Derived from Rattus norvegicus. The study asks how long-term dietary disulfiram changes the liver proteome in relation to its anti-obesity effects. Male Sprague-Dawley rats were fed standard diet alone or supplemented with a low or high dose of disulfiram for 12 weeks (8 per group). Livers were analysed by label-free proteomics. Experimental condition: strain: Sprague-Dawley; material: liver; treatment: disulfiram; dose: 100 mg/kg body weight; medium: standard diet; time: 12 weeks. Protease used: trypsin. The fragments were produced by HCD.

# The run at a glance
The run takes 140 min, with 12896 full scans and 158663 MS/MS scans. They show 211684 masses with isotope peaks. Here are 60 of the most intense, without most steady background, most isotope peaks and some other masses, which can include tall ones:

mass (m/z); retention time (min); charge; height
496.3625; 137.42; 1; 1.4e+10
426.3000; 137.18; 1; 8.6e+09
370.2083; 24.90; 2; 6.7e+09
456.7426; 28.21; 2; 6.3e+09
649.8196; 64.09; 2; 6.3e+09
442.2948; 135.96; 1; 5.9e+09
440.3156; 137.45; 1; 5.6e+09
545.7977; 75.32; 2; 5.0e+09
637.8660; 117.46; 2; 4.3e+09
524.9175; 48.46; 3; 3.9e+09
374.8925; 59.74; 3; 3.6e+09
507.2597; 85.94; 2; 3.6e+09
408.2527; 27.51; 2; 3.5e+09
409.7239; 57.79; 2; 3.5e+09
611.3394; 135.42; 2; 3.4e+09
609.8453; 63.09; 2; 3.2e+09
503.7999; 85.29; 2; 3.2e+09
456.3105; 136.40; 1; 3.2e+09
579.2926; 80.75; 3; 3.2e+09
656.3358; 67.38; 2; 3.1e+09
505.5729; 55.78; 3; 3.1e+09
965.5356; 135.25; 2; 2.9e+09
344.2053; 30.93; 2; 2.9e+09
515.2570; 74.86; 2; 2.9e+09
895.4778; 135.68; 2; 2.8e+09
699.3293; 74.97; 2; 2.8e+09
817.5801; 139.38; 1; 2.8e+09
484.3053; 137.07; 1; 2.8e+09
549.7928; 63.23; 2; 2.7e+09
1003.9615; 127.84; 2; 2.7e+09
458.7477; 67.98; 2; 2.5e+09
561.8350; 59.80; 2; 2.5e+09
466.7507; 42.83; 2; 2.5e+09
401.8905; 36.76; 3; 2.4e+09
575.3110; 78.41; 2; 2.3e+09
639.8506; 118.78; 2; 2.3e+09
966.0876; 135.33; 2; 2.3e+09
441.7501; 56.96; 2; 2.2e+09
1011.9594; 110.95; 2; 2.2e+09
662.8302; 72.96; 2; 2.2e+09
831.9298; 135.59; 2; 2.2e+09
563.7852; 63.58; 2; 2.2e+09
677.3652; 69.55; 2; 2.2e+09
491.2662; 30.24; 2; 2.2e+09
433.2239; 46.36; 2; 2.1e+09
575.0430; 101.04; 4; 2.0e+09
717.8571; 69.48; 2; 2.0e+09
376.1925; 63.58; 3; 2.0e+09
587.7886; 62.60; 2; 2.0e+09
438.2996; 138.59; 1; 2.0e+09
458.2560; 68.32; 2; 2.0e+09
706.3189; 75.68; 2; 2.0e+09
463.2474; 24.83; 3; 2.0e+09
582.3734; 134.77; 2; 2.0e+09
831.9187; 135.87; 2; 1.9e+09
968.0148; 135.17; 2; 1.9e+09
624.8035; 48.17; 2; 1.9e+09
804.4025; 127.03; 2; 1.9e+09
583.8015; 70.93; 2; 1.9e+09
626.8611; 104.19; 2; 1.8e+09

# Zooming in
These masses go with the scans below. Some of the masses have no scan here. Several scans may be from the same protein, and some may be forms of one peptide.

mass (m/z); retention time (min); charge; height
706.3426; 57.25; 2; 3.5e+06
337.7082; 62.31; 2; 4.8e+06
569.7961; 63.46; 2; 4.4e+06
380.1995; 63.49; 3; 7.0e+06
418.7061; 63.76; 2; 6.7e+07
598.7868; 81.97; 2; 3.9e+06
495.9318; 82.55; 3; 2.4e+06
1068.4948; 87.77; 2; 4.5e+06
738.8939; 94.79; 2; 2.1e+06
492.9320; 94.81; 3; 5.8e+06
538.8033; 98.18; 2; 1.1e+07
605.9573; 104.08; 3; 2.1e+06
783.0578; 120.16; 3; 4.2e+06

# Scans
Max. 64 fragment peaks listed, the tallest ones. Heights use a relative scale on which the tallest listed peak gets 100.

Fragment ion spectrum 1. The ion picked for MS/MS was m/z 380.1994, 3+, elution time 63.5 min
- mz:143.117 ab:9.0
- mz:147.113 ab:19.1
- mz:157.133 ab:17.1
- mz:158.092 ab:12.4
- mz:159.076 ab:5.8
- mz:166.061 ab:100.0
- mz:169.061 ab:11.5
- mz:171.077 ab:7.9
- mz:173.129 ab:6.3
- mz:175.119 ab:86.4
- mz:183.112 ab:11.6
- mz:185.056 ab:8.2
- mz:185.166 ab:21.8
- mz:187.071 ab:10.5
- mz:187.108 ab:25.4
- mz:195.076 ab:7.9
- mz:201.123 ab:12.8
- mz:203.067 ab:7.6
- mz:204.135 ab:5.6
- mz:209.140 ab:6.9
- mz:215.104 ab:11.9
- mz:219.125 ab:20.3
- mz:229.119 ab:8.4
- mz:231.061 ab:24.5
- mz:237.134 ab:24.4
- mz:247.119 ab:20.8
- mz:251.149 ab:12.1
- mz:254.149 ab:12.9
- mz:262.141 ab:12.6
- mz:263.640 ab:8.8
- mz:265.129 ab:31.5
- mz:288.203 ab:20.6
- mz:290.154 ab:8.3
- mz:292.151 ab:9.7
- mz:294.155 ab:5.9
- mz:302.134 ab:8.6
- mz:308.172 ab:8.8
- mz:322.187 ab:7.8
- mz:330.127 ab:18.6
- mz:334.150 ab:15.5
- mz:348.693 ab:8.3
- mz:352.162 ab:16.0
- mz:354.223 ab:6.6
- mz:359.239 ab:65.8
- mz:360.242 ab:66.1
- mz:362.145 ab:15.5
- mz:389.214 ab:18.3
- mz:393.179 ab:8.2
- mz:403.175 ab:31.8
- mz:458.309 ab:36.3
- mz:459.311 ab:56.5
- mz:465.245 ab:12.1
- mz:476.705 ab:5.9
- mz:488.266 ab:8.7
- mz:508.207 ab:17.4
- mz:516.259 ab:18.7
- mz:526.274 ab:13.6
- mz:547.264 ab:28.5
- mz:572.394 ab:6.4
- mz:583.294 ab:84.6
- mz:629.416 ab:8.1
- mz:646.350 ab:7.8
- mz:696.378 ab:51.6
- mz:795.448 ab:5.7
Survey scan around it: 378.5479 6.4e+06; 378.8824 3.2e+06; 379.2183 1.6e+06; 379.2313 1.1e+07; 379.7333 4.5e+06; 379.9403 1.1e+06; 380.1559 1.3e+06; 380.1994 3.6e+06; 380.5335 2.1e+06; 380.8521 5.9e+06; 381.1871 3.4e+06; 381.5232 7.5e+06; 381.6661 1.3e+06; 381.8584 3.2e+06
Peak identities: 175.12 = y1 +R, 389.21 = y3 +VD, 526.27 = y4 +H, 263.64 = y4++, 583.29 = y5 +G, 292.15 = y5++, 696.38 = y6 +L, 348.69 = y6++, 795.45 = y7 +V, 229.12 = b2 +LD, 158.09 = y1-NH3, 201.12 = a2, 294.16 = internal GHV, 308.17 = internal LGH, 330.13 = internal DDV, 352.16 = internal HVD
Putative peptide: LDDVLGHVDR - 99%

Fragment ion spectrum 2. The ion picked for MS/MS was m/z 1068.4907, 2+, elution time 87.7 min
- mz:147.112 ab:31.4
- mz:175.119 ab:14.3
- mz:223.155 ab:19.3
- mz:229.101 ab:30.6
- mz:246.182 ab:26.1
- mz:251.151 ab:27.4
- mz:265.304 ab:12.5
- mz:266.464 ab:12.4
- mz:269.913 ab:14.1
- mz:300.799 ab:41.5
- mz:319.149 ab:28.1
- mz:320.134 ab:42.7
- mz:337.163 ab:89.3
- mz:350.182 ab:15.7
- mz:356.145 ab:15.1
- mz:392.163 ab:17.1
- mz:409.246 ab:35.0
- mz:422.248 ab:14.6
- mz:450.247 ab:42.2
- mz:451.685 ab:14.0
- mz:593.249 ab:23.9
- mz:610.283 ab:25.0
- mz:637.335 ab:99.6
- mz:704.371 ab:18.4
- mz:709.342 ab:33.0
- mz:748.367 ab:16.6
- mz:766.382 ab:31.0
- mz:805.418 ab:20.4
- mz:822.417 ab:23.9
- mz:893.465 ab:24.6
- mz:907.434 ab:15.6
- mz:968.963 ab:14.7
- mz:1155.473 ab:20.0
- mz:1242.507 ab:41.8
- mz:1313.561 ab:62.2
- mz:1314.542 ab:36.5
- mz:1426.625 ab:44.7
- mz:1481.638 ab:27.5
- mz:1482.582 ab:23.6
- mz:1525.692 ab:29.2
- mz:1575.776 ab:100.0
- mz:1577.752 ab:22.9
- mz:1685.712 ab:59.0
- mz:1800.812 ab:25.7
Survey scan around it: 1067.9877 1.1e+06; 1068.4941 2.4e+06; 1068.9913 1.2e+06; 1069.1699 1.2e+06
Peak identities: 147.11 = y1 +K, 246.18 = y2 +V, 409.25 = y3 +Y, 637.34 = y5 +PM, 766.38 = y6 +E, 1155.47 = y9 +NC(cam)D, 1242.51 = y10 +S, 1313.56 = y11 +A, 1426.63 = y12 +L, 1525.69 = y13 +V, 1685.71 = y14 +C(cam), 337.16 = b3 +QAH, 450.25 = b4 +L, 610.28 = b5 +C(cam), 709.34 = b6 +V, 822.42 = b7 +L, 893.47 = b8 +A, 748.37 = y6-H2O, 319.15 = b3-H2O, 320.13 = b3-NH3, 593.25 = b5-NH3, 805.42 = b7-NH3, 1481.64 = b13-NH3, 422.25 = a4, 223.16 = internal HL-CO, 229.10 = internal PM, 251.15 = internal HL, 392.16 = internal PMY
Putative peptide: QAHLC(cam)VLASNC(cam)DEPMYVK isolated at M+1 - 90%

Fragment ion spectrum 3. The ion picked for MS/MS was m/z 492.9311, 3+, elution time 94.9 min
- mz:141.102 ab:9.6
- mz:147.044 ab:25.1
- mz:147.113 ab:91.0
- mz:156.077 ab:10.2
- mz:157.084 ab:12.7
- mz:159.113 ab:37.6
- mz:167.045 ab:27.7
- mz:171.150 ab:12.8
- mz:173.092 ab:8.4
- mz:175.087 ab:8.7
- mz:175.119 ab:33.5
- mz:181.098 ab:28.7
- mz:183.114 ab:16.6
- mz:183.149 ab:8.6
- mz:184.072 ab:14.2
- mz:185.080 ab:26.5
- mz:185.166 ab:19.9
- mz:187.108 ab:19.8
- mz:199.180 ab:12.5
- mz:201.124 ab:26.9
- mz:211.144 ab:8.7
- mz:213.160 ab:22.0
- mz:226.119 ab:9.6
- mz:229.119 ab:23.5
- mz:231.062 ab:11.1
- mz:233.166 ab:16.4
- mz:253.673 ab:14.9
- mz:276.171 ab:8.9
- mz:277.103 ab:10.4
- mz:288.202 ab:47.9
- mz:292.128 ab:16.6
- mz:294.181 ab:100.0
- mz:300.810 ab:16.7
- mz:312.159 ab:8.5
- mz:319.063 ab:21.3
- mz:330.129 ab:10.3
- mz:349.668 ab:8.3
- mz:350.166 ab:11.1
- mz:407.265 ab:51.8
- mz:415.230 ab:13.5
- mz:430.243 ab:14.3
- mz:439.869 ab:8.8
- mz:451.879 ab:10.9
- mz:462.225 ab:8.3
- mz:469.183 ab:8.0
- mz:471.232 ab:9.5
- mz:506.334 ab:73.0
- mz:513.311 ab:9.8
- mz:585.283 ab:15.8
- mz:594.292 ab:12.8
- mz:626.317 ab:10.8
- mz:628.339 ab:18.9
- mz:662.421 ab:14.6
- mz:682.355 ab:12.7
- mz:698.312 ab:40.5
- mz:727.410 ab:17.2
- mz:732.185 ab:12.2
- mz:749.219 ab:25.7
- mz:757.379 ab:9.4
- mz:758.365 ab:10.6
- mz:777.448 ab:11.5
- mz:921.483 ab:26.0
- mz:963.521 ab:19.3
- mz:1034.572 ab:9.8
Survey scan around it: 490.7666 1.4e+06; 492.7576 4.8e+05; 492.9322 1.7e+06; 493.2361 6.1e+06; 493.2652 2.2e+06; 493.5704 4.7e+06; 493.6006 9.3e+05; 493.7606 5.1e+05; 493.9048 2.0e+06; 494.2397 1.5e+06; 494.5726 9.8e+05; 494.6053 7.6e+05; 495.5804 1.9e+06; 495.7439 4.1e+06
Against scan 1, the neutral mass is about 338.20 Da heavier. The peaks in common include scan 1's b2. Shifted by that mass: that scan's y1 to 513.31 (y5 here), y3 to 727.41 (y7 here), y5 to 921.48 (y9 here), y6 to 1034.57 (y10 here).
Peak identities: 513.31 = y5, 628.34 = y6 +D, 727.41 = y7 +V, 921.48 = y9 +GH, 1034.57 = y10 +L, 682.36 = y13++ +DDV, 229.12 = b2 +LD, 201.12 = a2
Putative peptide: LDDVLGHVDRGPAL - 90%

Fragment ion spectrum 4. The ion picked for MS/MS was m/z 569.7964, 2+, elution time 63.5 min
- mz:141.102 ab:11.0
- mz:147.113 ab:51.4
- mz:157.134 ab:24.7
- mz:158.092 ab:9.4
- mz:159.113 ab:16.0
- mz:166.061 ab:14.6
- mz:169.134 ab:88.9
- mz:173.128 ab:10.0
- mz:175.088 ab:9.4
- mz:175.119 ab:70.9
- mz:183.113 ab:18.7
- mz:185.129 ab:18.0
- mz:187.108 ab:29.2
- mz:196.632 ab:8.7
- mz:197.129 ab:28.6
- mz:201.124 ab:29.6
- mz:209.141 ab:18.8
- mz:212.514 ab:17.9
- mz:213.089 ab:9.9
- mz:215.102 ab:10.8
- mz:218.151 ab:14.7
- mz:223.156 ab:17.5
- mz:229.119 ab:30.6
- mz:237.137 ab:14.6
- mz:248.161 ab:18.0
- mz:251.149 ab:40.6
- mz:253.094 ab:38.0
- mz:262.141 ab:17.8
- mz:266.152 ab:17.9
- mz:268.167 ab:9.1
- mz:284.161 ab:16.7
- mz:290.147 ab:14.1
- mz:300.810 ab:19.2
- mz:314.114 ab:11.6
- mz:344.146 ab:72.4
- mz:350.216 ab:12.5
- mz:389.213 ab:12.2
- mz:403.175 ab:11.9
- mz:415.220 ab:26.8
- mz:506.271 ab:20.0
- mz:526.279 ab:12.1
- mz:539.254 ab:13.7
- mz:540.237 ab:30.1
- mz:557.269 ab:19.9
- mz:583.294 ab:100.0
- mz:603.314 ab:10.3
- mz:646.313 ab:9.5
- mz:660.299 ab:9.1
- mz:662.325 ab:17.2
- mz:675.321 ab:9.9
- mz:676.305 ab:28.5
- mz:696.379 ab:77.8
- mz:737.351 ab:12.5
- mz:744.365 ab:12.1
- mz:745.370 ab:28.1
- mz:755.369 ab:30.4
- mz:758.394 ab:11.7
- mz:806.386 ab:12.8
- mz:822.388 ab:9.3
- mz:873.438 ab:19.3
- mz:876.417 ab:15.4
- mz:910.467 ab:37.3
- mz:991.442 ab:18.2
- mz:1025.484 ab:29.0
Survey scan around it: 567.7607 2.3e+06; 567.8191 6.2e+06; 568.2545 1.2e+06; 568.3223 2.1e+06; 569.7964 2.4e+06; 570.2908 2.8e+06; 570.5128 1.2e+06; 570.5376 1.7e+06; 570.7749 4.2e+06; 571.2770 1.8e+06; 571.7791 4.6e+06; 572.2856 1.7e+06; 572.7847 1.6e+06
The same neutral mass as scan 1, at another charge and at about the same time. Recurring here: that scan's b2, y1, y3, y4, y5 and y6.
Peak identities: 175.12 = y1 +R, 290.15 = y2 +D, 389.21 = y3 +V, 526.28 = y4 +H, 583.29 = y5 +G, 696.38 = y6 +L, 910.47 = y8 +DV, 1025.48 = y9 +D, 229.12 = b2 +LD, 344.15 = b3 +D, 158.09 = y1-NH3, 201.12 = a2
Putative peptide: LDDVLGHVDR - 99%

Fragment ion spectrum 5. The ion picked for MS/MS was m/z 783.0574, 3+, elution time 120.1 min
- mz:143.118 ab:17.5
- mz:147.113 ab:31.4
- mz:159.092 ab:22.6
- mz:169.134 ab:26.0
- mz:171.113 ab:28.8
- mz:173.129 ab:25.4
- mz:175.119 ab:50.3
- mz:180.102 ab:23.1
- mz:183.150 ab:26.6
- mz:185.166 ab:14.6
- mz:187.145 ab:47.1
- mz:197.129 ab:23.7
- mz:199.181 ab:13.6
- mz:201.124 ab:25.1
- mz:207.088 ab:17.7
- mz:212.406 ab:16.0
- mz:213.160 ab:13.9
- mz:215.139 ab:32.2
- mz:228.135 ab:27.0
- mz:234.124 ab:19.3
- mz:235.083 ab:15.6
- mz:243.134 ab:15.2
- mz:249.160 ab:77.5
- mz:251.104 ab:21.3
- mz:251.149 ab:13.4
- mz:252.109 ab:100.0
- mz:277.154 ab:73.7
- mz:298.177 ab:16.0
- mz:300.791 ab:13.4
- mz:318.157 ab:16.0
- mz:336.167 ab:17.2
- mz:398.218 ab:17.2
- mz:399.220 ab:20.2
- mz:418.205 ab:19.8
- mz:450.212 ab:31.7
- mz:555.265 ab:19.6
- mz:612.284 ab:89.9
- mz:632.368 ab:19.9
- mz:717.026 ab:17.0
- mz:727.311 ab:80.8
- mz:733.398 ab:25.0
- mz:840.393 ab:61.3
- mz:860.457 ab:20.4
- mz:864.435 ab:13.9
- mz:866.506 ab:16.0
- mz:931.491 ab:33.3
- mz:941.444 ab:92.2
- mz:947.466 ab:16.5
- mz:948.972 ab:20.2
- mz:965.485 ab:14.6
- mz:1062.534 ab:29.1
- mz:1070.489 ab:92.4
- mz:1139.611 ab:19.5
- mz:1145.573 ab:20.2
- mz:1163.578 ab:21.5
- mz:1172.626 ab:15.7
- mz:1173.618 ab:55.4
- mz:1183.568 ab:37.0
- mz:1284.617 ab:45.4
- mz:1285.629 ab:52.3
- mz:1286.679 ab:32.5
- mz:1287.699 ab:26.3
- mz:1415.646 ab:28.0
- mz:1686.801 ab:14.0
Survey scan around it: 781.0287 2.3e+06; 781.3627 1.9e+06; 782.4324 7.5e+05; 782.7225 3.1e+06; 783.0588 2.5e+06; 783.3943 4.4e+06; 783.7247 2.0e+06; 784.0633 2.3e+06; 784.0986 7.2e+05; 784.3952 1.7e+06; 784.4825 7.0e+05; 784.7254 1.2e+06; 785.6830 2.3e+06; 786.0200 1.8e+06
Peak identities: 175.12 = y1 +R, 418.21 = y3 +QD, 555.27 = y4 +H, 612.28 = y5 +G, 727.31 = y6 +D, 840.39 = y7 +L, 941.44 = y8 +T, 1070.49 = y9 +E, 1183.57 = y10 +L, 1284.62 = y11 +T, 1415.65 = y12 +M, 1686.80 = y15 +SLA, 948.97 = y17++ +PI, 336.17 = b3 +TPH, 450.21 = b4 +N, 860.46 = b8, 931.49 = b9 +A, 1062.53 = b10 +M, 1163.58 = b11 +T, 318.16 = b3-H2O, 1145.57 = b11-H2O, 171.11 = a2, 173.13 = internal IS-CO, 187.15 = internal TL-CO, 197.13 = internal TL-H2O, 201.12 = internal IS, 215.14 = internal TL, 243.13 = internal LE, 252.11 = internal HN, 298.18 = internal PIS, 1285.63 = y11 isotope
Putative peptide: TPHNPISLAMTLETLDGHQDR isolated at M+1 - 99%

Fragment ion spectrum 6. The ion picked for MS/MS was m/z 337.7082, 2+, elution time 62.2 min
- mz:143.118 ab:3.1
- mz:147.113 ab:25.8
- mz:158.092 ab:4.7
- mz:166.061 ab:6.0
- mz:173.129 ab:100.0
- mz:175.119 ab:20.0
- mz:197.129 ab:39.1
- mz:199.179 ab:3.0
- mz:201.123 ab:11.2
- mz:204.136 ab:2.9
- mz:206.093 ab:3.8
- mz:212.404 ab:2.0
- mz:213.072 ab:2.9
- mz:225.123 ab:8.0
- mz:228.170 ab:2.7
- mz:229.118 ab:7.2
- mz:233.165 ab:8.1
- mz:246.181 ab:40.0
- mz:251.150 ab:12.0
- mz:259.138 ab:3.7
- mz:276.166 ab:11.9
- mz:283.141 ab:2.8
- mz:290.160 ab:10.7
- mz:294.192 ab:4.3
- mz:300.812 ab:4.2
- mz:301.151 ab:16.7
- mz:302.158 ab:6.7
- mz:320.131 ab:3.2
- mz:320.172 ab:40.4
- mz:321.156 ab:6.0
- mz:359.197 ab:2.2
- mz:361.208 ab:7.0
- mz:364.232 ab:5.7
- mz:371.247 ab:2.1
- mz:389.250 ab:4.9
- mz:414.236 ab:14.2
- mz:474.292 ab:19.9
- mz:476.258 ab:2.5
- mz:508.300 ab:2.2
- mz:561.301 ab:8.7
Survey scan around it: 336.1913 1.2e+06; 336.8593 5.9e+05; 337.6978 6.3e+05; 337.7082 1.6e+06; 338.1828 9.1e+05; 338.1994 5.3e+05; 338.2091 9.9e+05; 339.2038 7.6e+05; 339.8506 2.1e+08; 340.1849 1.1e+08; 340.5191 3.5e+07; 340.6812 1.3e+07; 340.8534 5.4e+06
Peak identities: none
Putative peptide: unassigned

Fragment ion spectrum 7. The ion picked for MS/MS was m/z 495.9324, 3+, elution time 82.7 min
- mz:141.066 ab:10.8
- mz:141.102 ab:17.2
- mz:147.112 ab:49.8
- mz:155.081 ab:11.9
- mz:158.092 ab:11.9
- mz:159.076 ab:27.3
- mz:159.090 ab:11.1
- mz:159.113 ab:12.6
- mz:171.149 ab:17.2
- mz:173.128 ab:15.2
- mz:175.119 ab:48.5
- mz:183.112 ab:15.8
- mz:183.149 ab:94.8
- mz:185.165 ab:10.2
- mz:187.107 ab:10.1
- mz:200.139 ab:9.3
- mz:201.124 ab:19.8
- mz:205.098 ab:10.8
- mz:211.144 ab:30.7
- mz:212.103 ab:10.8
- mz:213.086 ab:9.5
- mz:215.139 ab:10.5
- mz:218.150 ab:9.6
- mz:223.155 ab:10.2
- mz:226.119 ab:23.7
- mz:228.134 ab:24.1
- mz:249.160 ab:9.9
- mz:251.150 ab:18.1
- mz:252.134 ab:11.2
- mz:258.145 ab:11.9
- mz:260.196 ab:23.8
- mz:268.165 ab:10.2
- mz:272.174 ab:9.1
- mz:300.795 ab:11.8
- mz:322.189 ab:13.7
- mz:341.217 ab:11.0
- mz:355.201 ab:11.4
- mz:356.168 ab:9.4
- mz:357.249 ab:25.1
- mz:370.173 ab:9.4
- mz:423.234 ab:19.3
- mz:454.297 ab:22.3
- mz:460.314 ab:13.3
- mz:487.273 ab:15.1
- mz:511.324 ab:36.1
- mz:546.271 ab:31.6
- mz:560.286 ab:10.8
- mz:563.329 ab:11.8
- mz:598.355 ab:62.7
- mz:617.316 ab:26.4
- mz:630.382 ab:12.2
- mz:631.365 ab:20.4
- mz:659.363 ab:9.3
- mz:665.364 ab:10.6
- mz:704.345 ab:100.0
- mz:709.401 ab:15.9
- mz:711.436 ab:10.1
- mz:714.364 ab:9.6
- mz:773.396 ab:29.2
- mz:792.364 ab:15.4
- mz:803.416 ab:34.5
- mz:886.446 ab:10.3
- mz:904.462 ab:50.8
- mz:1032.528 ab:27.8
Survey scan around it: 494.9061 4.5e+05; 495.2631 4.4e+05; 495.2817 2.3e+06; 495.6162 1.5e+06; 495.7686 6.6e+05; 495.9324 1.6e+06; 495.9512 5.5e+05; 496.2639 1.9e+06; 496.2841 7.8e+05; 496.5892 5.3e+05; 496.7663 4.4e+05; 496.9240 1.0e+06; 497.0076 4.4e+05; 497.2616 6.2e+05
Peak identities: 175.12 = y1 +R, 322.19 = y2 +F, 423.23 = y3 +T, 617.32 = y5 +GH, 704.35 = y6 +S, 803.42 = y7 +V, 904.46 = y8 +T, 1032.53 = y9 +Q, 211.14 = b2 +PL, 268.17 = b3 +G, 355.20 = b4 +S, 158.09 = y1-NH3, 886.45 = y8-H2O, 665.36 = b7-H2O, 183.15 = a2, 258.15 = internal LGS
Putative peptide: PLGSVQTVSGHTFR - 99%

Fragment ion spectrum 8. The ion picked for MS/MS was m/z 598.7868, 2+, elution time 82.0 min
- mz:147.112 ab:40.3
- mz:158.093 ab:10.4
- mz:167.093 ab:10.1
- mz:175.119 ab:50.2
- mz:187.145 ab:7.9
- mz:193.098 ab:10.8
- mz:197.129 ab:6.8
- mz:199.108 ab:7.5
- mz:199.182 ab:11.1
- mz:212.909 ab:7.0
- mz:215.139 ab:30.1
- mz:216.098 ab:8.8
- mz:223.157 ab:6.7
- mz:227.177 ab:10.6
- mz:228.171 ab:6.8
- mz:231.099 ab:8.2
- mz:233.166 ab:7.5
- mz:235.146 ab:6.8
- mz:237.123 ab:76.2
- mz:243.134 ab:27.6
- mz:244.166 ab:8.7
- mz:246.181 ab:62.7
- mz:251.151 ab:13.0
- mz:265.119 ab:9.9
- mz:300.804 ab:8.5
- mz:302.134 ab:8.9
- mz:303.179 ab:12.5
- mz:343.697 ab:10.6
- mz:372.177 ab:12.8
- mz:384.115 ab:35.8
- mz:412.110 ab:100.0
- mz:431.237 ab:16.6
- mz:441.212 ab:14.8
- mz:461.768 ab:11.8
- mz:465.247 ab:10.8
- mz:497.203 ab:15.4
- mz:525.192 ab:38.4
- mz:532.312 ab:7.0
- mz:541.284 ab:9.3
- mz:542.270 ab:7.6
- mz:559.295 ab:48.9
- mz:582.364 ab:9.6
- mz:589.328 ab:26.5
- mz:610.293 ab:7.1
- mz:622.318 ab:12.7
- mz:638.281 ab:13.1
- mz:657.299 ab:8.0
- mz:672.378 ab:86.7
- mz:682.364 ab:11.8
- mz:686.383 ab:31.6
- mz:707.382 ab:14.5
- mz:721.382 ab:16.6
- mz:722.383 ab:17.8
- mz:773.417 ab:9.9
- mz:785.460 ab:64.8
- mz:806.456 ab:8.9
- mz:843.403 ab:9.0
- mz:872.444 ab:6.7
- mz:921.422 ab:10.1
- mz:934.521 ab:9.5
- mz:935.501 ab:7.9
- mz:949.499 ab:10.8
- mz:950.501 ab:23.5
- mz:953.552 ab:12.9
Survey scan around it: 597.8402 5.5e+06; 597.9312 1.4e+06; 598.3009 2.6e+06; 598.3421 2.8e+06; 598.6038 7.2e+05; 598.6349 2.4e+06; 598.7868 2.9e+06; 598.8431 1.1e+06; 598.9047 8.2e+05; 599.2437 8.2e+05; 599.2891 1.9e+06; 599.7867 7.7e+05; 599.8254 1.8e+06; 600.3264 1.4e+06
Peak identities: 175.12 = y1 +R, 303.18 = y3 +GA, 431.24 = y4 +Q, 559.30 = y5 +Q, 672.38 = y6 +I, 785.46 = y7 +L, 461.77 = y8++ +H, 412.11 = b3 +C(pyrocam)MH, 525.19 = b4 +L, 638.28 = b5 +I, 158.09 = y1-NH3, 542.27 = y5-NH3, 384.12 = a3, 497.20 = a4
Putative peptide: C(pyrocam)MHLIQQGAR - 75%

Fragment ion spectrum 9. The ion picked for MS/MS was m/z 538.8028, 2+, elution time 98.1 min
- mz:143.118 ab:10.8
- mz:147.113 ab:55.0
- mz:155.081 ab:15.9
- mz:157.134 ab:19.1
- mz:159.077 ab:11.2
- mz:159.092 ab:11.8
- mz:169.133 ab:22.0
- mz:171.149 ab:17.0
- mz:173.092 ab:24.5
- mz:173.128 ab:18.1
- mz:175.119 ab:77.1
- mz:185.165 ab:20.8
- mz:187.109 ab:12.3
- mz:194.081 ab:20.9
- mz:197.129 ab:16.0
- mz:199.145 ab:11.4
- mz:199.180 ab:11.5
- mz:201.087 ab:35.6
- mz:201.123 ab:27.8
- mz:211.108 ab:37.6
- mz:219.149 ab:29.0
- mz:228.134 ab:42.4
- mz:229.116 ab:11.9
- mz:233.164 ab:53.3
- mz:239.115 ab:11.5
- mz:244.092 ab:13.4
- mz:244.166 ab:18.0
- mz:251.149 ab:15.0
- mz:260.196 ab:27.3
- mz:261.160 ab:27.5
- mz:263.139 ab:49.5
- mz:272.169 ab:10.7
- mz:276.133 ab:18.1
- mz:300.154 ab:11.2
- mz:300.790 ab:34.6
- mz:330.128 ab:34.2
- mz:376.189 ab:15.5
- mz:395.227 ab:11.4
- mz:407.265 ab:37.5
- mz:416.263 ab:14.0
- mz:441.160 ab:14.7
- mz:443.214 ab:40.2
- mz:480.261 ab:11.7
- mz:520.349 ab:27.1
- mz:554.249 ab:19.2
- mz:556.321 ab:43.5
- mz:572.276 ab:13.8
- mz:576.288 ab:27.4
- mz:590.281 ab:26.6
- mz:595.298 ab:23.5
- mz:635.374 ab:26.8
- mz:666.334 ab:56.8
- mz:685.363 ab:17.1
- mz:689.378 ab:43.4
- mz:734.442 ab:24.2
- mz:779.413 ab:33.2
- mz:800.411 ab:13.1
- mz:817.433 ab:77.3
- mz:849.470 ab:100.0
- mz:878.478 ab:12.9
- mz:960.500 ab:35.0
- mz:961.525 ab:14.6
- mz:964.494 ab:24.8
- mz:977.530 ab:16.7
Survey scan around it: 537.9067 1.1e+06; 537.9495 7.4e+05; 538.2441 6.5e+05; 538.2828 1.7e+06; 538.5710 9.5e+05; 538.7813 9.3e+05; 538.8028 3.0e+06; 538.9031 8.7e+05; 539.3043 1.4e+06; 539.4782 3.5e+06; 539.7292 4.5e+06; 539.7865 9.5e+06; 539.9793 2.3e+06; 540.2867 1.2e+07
Peak identities: 147.11 = y1 +K, 260.20 = y2 +I, 407.27 = y3 +F, 520.35 = y4 +L, 635.37 = y5 +D, 734.44 = y6 +V, 849.47 = y7 +D, 977.53 = y8 +Q, 228.13 = b2 +VQ, 960.50 = y8-NH3, 480.26 = y8-H2O++, 211.11 = b2-NH3, 330.13 = internal DVD, 376.19 = internal DLF, 443.21 = internal DVDL
Putative peptide: VQDVDLFIK - 99%
Probable co-eluting peptide: EAVLAAYWR [z=2] - 175.12 = y1, 201.09 = b2, 300.15 = b3, 595.30 = y4, 666.33 = y5, 779.41 = y6

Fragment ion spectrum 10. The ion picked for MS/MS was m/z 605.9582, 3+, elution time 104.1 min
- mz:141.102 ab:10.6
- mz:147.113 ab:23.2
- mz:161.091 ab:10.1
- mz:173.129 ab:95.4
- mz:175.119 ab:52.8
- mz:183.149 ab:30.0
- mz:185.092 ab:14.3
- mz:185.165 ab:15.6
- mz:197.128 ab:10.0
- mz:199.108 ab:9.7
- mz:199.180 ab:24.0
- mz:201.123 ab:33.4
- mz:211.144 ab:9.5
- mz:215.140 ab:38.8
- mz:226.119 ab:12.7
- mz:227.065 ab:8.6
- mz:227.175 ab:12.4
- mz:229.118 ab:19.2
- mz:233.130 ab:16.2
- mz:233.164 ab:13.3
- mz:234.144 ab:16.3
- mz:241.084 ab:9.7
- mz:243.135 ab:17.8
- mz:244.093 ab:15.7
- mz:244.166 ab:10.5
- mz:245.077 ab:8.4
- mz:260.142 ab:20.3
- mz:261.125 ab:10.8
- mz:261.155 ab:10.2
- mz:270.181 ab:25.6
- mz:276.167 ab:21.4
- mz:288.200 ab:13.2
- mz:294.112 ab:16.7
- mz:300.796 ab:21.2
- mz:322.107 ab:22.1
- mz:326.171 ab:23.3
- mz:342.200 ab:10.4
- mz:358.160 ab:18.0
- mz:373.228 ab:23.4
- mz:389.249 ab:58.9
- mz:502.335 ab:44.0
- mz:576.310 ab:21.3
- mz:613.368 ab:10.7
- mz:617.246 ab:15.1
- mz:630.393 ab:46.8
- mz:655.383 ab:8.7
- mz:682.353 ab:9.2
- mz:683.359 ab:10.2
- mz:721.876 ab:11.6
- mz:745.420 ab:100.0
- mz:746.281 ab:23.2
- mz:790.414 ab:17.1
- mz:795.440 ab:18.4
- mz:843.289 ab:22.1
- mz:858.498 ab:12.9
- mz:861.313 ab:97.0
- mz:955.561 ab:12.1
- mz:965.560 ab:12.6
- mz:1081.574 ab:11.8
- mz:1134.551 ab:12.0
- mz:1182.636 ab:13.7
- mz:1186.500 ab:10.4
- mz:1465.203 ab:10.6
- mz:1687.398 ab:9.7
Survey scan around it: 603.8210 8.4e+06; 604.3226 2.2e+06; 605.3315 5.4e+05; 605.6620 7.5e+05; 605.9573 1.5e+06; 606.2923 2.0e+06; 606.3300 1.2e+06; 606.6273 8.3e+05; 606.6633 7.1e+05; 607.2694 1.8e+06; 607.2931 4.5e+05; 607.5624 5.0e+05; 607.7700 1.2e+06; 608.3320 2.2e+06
Peak identities: 175.12 = y1 +R, 276.17 = y2 +T, 389.25 = y3 +I, 502.34 = y4 +L, 630.39 = y5 +Q, 745.42 = y6 +D, 858.50 = y7 +L, 955.56 = y8 +P, 617.25 = b5, 746.28 = b6 +E, 861.31 = b7 +D, 613.37 = y5-NH3, 226.12 = b2-H2O, 843.29 = b7-H2O, 326.17 = internal DPL
Putative peptide: KDDEEEDPLDQLITR - 99%

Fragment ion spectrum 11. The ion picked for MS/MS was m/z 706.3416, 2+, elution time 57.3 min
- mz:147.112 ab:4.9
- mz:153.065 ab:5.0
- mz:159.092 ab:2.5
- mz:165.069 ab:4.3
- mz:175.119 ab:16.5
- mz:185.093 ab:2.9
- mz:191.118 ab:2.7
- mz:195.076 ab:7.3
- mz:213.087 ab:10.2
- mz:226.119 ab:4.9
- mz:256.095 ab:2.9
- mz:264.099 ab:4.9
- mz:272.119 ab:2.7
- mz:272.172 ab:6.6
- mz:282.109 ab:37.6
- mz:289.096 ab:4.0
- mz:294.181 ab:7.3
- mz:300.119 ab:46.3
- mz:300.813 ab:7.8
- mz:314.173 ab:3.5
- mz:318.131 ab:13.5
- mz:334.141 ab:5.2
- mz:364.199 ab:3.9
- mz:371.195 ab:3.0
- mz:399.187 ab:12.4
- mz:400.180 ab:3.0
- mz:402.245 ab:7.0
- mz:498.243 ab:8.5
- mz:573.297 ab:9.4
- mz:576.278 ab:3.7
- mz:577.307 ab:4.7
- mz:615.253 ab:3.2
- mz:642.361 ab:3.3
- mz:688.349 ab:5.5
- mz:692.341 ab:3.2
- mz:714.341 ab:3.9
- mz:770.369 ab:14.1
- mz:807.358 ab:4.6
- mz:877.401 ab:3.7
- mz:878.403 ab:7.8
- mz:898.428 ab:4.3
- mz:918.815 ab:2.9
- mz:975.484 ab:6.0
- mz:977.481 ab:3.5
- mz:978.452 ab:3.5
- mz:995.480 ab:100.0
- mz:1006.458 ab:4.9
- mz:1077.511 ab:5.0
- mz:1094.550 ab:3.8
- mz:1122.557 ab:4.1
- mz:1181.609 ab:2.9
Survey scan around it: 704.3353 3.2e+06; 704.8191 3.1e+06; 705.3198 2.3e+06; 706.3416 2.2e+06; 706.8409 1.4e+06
Peak identities: 175.12 = y1 +R, 770.37 = y6, 898.43 = y7 +Q, 995.48 = y8 +P, 498.24 = y8++, 1094.55 = y9 +V, 318.13 = b3 +(ac)-STS, 978.45 = y8-NH3, 213.09 = b2-H2O, 300.12 = b3-H2O, 399.19 = b4-H2O, 226.12 = internal PQ, 159.09 = immonium W
Putative peptide: (ac)-STSVPQGHNWTR - 99%

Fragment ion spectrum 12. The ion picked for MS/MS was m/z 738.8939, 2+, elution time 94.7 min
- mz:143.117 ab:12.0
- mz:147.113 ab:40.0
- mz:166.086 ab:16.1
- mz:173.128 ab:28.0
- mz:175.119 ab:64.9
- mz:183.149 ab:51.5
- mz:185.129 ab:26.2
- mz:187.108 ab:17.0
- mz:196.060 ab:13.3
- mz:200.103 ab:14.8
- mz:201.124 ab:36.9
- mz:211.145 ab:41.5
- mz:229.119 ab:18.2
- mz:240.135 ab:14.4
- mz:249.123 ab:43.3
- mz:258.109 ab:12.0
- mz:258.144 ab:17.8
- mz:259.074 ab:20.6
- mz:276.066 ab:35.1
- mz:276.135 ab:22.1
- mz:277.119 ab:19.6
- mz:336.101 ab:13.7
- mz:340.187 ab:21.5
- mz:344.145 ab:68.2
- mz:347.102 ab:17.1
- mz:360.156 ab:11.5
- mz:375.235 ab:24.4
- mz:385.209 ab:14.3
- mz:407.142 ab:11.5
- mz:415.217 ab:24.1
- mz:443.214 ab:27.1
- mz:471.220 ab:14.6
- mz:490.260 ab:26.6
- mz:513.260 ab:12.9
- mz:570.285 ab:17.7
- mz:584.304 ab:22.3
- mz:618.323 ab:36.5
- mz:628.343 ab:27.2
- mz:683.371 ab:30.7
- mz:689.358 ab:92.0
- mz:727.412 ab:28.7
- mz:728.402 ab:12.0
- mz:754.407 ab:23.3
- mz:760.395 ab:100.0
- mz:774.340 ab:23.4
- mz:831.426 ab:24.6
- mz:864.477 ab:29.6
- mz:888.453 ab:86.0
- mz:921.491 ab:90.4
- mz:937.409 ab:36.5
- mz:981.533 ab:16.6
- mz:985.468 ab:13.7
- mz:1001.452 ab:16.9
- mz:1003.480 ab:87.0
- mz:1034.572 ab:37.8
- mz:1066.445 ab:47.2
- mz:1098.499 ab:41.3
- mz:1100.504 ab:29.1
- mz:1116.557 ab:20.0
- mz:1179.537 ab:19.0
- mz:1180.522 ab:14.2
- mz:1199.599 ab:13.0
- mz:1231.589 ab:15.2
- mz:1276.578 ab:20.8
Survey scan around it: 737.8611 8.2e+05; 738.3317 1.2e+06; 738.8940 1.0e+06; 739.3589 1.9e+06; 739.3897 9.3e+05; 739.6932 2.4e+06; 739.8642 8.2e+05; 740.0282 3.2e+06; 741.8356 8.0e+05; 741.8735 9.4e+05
The same neutral mass as scan 3, at another charge and at about the same time. Shared peaks include that scan's b2, y6, y7, y9 and y10.
Peak identities: 628.34 = y6, 727.41 = y7 +V, 864.48 = y8 +H, 921.49 = y9 +G, 1034.57 = y10 +L, 229.12 = b2 +LD, 344.15 = b3 +D, 443.21 = b4 +V, 201.12 = a2, 415.22 = a4
Putative peptide: LDDVLGHVDRGPAL - 99%
Probable co-eluting peptide: LAAEGAAVAAC(cam)DLDGAAAQDTVR [z=3] - 175.12 = y1, 185.13 = b2, 375.24 = y3, 385.21 = b4, 490.26 = y4, 584.30 = b7, 618.32 = y5, 683.37 = b8, 689.36 = y6, 754.41 = b9, 760.40 = y7, 888.45 = y9, 1003.48 = y10, 1100.50 = b12, 1231.59 = y12

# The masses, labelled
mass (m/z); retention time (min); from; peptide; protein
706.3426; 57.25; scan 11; (ac)-STSVPQGHNWTR; Coa4
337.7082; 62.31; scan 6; unknown; -
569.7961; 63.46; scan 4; LDDVLGHVDR; Sepsecs
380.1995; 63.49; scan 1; LDDVLGHVDR; Sepsecs
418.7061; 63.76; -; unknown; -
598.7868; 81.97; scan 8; C(pyrocam)MHLIQQGAR (uncertain); Sepsecs, if the peptide is right
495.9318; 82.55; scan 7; PLGSVQTVSGHTFR; Sepsecs
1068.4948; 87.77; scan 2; QAHLC(cam)VLASNC(cam)DEPMYVK isolated at M+1; Rps12
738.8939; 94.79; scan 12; LDDVLGHVDRGPAL; Sepsecs
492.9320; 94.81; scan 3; LDDVLGHVDRGPAL; Sepsecs
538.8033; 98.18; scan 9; VQDVDLFIK; Sepsecs
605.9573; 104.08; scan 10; KDDEEEDPLDQLITR; Coa4
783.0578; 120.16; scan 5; TPHNPISLAMTLETLDGHQDR isolated at M+1; Sepsecs

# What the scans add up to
- Scans 1, 3, 4, 5, 7, 9 and 12: 5 peptides of O-phosphoseryl-tRNA(Sec) selenium transferase (Sepsecs, A6IJH3). These scans cover residues 366-386, 407-420, 444-452 and 491-504 of its 504 residues. Scan 8 may belong here too.
- Scans 10 and 11: 2 peptides of Chchd8 protein (Coa4, A0A8I6GLA4). These scans cover residues 2-13 and 17-31 of its 87 residues.